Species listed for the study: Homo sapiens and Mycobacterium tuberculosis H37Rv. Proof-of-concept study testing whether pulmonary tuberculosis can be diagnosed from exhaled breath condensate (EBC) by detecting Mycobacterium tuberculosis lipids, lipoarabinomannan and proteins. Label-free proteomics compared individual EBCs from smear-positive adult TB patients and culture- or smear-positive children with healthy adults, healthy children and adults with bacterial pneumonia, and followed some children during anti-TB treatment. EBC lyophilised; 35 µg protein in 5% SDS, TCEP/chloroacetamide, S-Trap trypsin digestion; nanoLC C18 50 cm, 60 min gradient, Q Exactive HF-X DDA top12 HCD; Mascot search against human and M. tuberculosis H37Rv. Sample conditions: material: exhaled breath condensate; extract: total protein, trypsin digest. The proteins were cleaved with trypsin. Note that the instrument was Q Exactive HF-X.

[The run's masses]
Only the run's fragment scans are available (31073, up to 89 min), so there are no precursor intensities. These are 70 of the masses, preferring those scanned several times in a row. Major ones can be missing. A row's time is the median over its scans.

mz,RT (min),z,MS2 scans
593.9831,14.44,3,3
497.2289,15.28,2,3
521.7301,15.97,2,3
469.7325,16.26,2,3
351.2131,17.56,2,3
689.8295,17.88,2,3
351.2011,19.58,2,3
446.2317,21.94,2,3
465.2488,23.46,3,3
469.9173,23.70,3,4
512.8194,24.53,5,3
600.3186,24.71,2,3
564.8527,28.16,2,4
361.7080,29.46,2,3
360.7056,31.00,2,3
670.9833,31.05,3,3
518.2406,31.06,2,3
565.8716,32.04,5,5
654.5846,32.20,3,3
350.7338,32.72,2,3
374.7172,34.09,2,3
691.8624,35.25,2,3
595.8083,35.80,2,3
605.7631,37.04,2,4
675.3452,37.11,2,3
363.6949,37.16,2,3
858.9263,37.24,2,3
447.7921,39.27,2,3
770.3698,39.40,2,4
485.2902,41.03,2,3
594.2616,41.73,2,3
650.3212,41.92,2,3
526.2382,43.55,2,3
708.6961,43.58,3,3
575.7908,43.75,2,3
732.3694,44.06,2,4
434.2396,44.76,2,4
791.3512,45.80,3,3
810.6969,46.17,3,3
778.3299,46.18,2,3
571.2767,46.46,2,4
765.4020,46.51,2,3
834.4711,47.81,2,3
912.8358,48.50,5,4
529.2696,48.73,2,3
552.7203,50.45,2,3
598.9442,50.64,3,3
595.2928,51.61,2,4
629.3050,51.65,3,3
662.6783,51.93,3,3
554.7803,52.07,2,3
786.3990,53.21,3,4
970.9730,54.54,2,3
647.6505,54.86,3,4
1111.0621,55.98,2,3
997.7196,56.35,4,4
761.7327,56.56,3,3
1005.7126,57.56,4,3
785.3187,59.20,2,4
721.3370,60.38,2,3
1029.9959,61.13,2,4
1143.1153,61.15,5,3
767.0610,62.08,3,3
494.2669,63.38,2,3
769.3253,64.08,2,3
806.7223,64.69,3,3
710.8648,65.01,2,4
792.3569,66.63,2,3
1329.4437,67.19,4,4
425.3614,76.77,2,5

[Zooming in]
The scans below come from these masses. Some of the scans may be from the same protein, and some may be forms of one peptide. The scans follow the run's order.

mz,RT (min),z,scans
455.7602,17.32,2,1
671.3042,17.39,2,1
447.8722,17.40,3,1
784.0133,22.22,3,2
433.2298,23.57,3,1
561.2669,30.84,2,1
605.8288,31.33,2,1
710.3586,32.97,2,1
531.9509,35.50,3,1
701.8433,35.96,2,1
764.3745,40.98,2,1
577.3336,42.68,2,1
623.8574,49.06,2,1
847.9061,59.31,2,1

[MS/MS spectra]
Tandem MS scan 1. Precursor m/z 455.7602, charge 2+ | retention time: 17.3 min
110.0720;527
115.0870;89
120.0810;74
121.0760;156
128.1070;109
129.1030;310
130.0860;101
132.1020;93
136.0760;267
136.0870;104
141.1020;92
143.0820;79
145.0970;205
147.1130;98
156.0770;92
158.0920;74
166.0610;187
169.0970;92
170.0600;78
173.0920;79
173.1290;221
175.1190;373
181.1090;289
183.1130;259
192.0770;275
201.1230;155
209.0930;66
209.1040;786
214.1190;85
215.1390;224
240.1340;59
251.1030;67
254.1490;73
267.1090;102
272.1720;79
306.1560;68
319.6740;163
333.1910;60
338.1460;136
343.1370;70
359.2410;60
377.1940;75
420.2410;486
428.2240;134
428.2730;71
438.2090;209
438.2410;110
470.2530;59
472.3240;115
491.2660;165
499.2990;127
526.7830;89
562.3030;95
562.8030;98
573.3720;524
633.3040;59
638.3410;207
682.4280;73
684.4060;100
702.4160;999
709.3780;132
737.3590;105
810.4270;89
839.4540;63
Proposed peptide: AHETLLAR
Confidence: 99%
Assigned peaks: 175.1190 y1; 359.2410 y3; 472.3240 y4; 573.3720 y5; 702.4160 y6; 420.2410 y7^2+; 209.1040 b2; 338.1460 b3; 158.0920 y1-17; 684.4060 y6-18; 181.1090 a2; 215.1390 int TL; 267.1090 int HE; 110.0720 imm. H

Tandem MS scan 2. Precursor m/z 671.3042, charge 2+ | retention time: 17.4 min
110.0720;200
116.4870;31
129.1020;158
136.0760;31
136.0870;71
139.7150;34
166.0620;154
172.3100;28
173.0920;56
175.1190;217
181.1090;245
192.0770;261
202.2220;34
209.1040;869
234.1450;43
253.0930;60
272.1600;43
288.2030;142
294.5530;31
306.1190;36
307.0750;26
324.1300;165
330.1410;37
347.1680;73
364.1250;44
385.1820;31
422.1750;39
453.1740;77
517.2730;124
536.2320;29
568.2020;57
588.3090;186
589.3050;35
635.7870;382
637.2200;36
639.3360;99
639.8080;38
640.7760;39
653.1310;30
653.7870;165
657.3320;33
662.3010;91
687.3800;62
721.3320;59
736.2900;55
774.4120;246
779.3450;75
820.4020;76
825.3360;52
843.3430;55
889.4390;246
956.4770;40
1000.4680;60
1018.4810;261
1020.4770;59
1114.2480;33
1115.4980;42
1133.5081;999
Proposed peptide: AHDEDSVAGIGDR
Confidence: 99%
Assigned peaks: 175.1190 y1; 347.1680 y3; 517.2730 y5; 588.3090 y6; 687.3800 y7; 774.4120 y8; 889.4390 y9; 1018.4810 y10; 1133.5081 y11; 635.7870 y12^2+; 209.1040 b2; 324.1300 b3; 453.1740 b4; 568.2020 b5; 825.3360 b8; 330.1410 y3-17; 1000.4680 y10-18; 1115.4980 y11-18; 306.1190 b3-18; 637.2200 b6-18; 736.2900 b7-18; 181.1090 a2; 662.3010 p-18^2+; 253.0930 int HD; 110.0720 imm. H

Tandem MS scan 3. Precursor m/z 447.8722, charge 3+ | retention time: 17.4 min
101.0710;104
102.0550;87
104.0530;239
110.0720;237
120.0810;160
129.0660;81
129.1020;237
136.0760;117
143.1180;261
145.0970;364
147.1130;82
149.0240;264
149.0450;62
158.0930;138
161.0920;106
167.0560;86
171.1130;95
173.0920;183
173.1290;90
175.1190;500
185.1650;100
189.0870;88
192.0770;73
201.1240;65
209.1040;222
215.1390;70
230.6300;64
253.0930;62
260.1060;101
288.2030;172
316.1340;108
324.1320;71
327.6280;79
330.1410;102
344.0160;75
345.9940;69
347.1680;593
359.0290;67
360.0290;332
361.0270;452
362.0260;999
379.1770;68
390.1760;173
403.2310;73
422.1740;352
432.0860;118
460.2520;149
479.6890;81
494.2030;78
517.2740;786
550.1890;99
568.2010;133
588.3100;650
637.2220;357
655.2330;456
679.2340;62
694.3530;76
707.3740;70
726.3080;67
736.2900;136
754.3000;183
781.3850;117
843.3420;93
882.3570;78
Same neutral mass as scan 2, in a different charge state and at about the same time. The peaks in common include that scan's b2, b3, b5, y1, y3, y5 and y6.
Proposed peptide: AHDEDSVAGIGDR
Confidence: 99%
Assigned peaks: 175.1190 y1; 347.1680 y3; 460.2520 y4; 230.6300 y4^2+; 517.2740 y5; 588.3100 y6; 209.1040 b2; 324.1320 b3; 568.2010 b5; 655.2330 b6; 754.3000 b7; 882.3570 b9; 158.0930 y1-17; 330.1410 y3-17; 550.1890 b5-18; 637.2220 b6-18; 736.2900 b7-18; 726.3080 a7; 101.0710 int AG-28; 129.0660 int AG; 143.1180 int VA-28; 171.1130 int VA; 253.0930 int HD; 102.0550 imm. E; 110.0720 imm. H

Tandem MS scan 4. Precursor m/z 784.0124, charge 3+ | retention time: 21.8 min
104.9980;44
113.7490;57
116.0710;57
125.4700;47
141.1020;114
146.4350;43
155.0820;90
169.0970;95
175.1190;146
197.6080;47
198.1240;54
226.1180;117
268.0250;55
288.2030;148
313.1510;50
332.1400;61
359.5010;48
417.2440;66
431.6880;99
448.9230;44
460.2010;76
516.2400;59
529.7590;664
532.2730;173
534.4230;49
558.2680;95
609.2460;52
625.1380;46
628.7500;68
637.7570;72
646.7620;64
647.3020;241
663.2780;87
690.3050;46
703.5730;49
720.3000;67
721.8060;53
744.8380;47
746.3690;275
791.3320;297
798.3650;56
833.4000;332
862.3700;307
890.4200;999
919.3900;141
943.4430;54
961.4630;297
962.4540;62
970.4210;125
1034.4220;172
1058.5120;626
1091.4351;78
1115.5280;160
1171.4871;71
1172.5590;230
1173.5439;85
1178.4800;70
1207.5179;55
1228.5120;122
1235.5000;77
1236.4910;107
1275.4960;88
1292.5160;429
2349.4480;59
Proposed peptide: RTEEM(+15.99)GAAGDGSGGPAGSVDDEIR
Confidence: 99%
Assigned peaks: 175.1190 y1; 288.2030 y2; 417.2440 y3; 532.2730 y4; 647.3020 y5; 746.3690 y6; 833.4000 y7; 890.4200 y8; 961.4630 y9; 1058.5120 y10; 529.7590 y10^2+; 1115.5280 y11; 558.2680 y11^2+; 1172.5590 y12; 744.8380 y16^2+; 516.2400 b4; 663.2780 b5; 332.1400 b5^2+; 720.3000 b6; 791.3320 b7; 862.3700 b8; 431.6880 b8^2+; 919.3900 b9; 460.2010 b9^2+; 1034.4220 b10; 1091.4351 b11; 1178.4800 b12; 1235.5000 b13; 1292.5160 b14; 646.7620 b14^2+; 943.4430 y9-18; 970.4210 b10-64; 609.2460 b13-18^2+; 1228.5120 b14-64; 1275.4960 b14-17; 637.7570 b14-18^2+; 721.8060 b16-18^2+; 141.1020 int PA-28; 155.0820 int GP; 169.0970 int PA; 226.1180 int GPA; 313.1510 int PAGS

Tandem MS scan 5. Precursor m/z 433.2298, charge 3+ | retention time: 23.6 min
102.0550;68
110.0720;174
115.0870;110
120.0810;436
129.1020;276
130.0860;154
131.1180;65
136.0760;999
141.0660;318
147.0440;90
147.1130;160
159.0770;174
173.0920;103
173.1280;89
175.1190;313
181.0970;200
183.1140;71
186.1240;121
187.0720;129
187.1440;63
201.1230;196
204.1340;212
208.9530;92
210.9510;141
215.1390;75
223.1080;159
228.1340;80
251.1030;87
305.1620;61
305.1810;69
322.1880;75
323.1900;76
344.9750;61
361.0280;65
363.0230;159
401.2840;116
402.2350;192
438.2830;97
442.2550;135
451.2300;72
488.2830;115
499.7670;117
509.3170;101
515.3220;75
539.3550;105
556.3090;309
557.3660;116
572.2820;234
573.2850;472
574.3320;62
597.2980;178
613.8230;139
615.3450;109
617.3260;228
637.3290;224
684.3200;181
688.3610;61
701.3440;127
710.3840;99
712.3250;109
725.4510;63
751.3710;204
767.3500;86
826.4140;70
Proposed peptide: ADLDRPDLPTGK
Confidence: 99%
Assigned peaks: 147.1130 y1; 204.1340 y2; 305.1810 y3; 402.2350 y4; 515.3220 y5; 442.2550 y8^2+; 499.7670 y9^2+; 556.3090 y10^2+; 613.8230 y11^2+; 187.0720 b2; 129.1020 y1-18; 130.0860 y1-17; 186.1240 y2-18; 159.0770 a2
Likely also present: RIPAATAEALER/3 at m/z 433.25, with 175.1190 y1; 438.2830 b4; 488.2830 y4; 509.3170 b5; 617.3260 y5; 688.3610 y6

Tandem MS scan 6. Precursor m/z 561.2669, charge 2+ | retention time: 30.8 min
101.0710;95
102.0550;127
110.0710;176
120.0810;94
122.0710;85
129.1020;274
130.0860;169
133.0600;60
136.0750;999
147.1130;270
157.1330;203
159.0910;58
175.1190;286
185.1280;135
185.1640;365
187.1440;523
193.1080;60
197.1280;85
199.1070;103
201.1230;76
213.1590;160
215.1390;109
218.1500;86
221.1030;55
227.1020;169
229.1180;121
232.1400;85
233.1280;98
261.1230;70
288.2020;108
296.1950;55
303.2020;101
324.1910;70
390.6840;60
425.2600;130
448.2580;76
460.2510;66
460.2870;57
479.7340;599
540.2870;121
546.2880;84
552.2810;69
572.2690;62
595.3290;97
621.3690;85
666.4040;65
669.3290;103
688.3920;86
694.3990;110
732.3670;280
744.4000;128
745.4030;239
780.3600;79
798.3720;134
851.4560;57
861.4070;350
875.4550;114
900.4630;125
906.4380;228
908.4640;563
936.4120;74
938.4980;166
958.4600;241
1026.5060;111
Proposed peptide: YPEWNEGVK
Confidence: 99%
Assigned peaks: 147.1130 y1; 303.2020 y3; 546.2880 y5; 732.3670 y6; 861.4070 y7; 958.4600 y8; 479.7340 y8^2+; 261.1230 b2; 129.1020 y1-18; 130.0860 y1-17; 233.1280 a2; 102.0550 imm. E; 136.0750 imm. Y; 159.0910 imm. W

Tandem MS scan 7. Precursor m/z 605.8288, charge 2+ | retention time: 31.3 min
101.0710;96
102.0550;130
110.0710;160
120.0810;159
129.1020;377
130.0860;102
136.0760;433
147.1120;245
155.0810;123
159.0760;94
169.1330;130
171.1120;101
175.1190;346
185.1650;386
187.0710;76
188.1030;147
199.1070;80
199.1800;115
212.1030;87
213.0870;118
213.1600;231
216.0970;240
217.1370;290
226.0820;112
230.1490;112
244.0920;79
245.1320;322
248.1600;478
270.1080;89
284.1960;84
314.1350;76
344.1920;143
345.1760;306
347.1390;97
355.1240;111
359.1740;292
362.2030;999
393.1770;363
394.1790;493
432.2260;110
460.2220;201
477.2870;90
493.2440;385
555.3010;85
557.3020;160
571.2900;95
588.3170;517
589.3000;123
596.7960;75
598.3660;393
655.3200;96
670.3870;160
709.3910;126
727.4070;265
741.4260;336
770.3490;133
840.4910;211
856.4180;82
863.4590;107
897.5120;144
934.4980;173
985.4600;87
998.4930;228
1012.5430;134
Proposed peptide: TPDGVALGEPVR
Confidence: 90%
Assigned peaks: 175.1190 y1; 557.3020 y5; 670.3870 y6; 741.4260 y7; 840.4910 y8; 897.5120 y9; 1012.5430 y10; 555.3010 y11^2+; 199.1070 b2; 314.1350 b3; 171.1120 a2; 102.0550 imm. E

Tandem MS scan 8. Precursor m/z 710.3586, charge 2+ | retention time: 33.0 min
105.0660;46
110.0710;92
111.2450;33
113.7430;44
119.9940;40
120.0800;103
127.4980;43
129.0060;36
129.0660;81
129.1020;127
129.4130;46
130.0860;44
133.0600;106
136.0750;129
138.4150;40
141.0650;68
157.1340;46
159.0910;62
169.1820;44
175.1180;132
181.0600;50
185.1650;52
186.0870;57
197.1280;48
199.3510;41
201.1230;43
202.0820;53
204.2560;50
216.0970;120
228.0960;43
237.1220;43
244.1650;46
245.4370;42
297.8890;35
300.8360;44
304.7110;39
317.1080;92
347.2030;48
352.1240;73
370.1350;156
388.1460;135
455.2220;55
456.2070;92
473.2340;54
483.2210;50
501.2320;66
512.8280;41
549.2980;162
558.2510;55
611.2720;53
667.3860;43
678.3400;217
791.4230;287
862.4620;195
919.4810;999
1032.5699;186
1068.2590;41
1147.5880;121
Proposed peptide: AGGSDLGALETTATR
Confidence: 99%
Assigned peaks: 175.1180 y1; 347.2030 y3; 549.2980 y5; 678.3400 y6; 791.4230 y7; 862.4620 y8; 919.4810 y9; 1032.5699 y10; 1147.5880 y11; 129.0660 b2; 186.0870 b3; 388.1460 b5; 501.2320 b6; 558.2510 b7; 370.1350 b5-18; 483.2210 b6-18; 611.2720 b8-18; 473.2340 a6; 202.0820 int GGS; 317.1080 int GGSD

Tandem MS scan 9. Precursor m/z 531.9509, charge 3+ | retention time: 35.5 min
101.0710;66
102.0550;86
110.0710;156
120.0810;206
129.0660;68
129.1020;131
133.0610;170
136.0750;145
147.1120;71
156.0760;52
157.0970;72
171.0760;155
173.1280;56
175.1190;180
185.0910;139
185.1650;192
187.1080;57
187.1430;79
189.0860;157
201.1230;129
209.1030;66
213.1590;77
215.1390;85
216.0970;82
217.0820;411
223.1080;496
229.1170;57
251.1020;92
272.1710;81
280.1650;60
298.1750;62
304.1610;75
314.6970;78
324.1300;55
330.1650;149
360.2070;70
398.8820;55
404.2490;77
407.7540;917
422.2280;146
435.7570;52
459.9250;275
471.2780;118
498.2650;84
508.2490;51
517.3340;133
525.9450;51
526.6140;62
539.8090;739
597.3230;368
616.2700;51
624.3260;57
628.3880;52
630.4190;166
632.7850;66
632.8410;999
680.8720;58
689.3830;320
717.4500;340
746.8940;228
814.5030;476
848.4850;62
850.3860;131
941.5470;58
Proposed peptide: TDIADHALESLRPR
Confidence: 99%
Assigned peaks: 175.1190 y1; 272.1710 y2; 628.3880 y5; 314.6970 y5^2+; 435.7570 y7^2+; 941.5470 y8; 471.2780 y8^2+; 539.8090 y9^2+; 597.3230 y10^2+; 632.8410 y11^2+; 422.2280 y11^3+; 689.3830 y12^2+; 459.9250 y12^3+; 746.8940 y13^2+; 498.2650 y13^3+; 217.0820 b2; 330.1650 b3; 624.3260 y11-17^2+; 680.8720 y12-17^2+; 189.0860 a2; 525.9450 p-18^3+; 173.1280 int SL-28; 201.1230 int SL; 209.1030 int HA; 229.1170 int DI; 324.1300 int ADH; 102.0550 imm. E; 110.0710 imm. H

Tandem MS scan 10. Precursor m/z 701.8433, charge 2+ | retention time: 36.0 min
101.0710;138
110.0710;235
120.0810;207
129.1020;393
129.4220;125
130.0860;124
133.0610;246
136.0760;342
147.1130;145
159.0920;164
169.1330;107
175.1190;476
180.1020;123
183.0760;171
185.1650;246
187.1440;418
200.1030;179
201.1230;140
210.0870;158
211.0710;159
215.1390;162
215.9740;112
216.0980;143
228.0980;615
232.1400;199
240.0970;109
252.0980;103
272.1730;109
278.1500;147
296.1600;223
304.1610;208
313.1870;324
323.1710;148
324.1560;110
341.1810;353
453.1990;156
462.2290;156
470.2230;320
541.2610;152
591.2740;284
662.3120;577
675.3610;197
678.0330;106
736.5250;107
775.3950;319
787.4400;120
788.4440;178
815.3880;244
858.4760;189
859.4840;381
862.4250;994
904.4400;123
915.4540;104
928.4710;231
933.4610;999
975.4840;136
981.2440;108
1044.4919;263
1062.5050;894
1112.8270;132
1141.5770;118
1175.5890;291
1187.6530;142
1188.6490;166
Proposed peptide: no reliable match

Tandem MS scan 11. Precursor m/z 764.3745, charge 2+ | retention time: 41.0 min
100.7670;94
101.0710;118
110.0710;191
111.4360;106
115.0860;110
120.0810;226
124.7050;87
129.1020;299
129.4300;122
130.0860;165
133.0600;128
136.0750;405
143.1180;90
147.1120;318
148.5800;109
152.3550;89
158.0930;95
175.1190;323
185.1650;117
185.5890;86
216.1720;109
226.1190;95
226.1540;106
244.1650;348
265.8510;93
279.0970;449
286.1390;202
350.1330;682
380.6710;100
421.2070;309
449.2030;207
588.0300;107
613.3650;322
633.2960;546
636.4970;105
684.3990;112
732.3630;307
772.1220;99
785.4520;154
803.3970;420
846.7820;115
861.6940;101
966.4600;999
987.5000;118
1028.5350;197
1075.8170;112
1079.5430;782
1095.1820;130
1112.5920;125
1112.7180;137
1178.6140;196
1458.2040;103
Proposed peptide: YDAVIYAVGAQSDR
Confidence: 99%
Assigned peaks: 175.1190 y1; 633.2960 y6; 732.3630 y7; 803.3970 y8; 966.4600 y9; 1079.5430 y10; 1178.6140 y11; 279.0970 b2; 350.1330 b3; 449.2030 b4; 158.0930 y1-17; 421.2070 a4; 286.1390 int DAV; 101.0710 imm. Q; 136.0750 imm. Y

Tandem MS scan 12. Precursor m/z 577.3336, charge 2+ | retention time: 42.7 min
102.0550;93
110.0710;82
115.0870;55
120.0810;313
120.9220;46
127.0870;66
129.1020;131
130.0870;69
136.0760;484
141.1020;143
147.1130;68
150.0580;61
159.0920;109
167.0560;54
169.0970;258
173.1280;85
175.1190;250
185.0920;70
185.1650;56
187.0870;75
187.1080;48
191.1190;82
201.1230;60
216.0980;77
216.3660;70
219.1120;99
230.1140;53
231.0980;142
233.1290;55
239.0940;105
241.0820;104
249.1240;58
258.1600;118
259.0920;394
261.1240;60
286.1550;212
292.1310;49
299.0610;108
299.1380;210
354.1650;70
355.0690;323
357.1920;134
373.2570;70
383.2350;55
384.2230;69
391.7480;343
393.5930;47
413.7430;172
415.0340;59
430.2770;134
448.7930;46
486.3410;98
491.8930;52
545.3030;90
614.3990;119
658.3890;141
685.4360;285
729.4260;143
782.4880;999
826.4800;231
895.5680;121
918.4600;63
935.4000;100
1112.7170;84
Proposed peptide: EELPAQLVVR
Confidence: 99%
Assigned peaks: 175.1190 y1; 373.2570 y3; 486.3410 y4; 614.3990 y5; 685.4360 y6; 782.4880 y7; 391.7480 y7^2+; 895.5680 y8; 259.0920 b2; 383.2350 y7-17^2+; 241.0820 b2-18; 354.1650 b3-18; 102.0550 a1; 231.0980 a2

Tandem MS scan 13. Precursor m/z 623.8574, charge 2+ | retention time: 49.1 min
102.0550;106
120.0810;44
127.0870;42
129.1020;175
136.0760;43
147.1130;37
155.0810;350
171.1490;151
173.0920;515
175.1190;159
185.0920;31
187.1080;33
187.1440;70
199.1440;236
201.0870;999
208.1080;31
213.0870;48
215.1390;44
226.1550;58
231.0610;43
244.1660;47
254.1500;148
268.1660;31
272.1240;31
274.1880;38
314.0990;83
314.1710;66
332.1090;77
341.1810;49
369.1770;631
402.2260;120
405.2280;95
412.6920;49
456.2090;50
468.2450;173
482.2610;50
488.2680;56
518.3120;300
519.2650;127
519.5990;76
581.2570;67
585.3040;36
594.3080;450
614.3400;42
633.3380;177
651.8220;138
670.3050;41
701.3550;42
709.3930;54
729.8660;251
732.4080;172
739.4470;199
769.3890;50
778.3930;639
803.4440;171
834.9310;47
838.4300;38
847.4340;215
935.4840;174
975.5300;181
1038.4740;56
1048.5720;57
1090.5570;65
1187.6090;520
Proposed peptide: VVLPESFIQSK
Confidence: 90%
Assigned peaks: 147.1130 y1; 709.3930 y6; 838.4300 y7; 935.4840 y8; 468.2450 y8^2+; 1048.5720 y9; 199.1440 b2; 129.1020 y1-18; 171.1490 a2; 102.0550 imm. E; 120.0810 imm. F
Likely also present: AELPGVDPDKDVDIMVR/3 at m/z 623.65, with 175.1190 y1; 201.0870 b2; 274.1880 y2; 314.1710 b3; 405.2280 y3; 518.3120 y4; 633.3380 y5; 732.4080 y6; 847.4340 y7; 975.5300 y8; 1090.5570 y9; 1187.6090 y10

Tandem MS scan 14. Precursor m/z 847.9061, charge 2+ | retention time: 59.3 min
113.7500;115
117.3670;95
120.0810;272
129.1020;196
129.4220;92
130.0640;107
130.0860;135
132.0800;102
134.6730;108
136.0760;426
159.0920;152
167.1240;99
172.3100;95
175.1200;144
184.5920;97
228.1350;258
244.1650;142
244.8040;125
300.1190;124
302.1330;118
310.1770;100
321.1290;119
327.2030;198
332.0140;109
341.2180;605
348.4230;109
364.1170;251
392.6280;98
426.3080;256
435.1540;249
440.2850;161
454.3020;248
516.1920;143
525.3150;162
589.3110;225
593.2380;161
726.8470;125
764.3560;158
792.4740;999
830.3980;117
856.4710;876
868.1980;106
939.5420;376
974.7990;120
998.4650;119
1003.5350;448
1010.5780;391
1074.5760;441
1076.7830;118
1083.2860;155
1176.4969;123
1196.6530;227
Proposed peptide: SEM(+15.99)AWAFPAVPM(+15.99)VAR
Confidence: 99%
Assigned peaks: 175.1200 y1; 589.3110 y5; 856.4710 y8; 1003.5350 y9; 1074.5760 y10; 364.1170 b3; 435.1540 b4; 525.3150 y5-64; 792.4740 y8-64; 939.5420 y9-64; 1010.5780 y10-64; 1196.6530 y11-64; 300.1190 b3-64; 120.0810 imm. F; 159.0920 imm. W

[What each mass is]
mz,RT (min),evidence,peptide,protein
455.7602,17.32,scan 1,AHETLLAR,fadE35
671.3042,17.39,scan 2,AHDEDSVAGIGDR,rpsQ
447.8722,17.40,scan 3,AHDEDSVAGIGDR,rpsQ
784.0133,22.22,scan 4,RTEEM(+15.99)GAAGDGSGGPAGSVDDEIR,GCN5-related N-acetyltransferase (I6XW38)
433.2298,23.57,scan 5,ADLDRPDLPTGK,Conserved protein (O05436)
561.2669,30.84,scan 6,YPEWNEGVK,TB18.5
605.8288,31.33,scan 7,TPDGVALGEPVR,Conserved protein (O05436)
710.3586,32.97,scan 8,AGGSDLGALETTATR,fadE35
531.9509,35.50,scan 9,TDIADHALESLRPR,fprA
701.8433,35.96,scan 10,not assigned,-
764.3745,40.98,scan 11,YDAVIYAVGAQSDR,fprA
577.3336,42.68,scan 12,EELPAQLVVR,fprA
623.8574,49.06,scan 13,VVLPESFIQSK,fadE35
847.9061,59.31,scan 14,SEM(+15.99)AWAFPAVPM(+15.99)VAR,GCN5-related N-acetyltransferase (I6XW38)

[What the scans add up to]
- Scans 1, 8 and 13: 3 peptides of Probable acyl-CoA dehydrogenase FadE35 (fadE35, O53577, Mycobacterium tuberculosis). These scans cover residues 101-111, 198-212 and 466-473 of its 593 residues.
- Scans 4 and 14: 2 peptides of GCN5-related N-acetyltransferase (Rv0730, I6XW38, Mycobacterium tuberculosis). These scans cover residues 131-154 and 214-228 of its 242 residues.
- Scans 5 and 7: 2 peptides of Conserved protein (Rv3909, O05436, Mycobacterium tuberculosis). These scans cover residues 720-731 and 773-784 of its 802 residues.
- Scans 9, 11 and 12: 3 peptides of NADPH-ferredoxin reductase FprA (fprA, P9WIQ3, Mycobacterium tuberculosis). These scans cover residues 97-110, 176-189 and 311-320 of its 456 residues.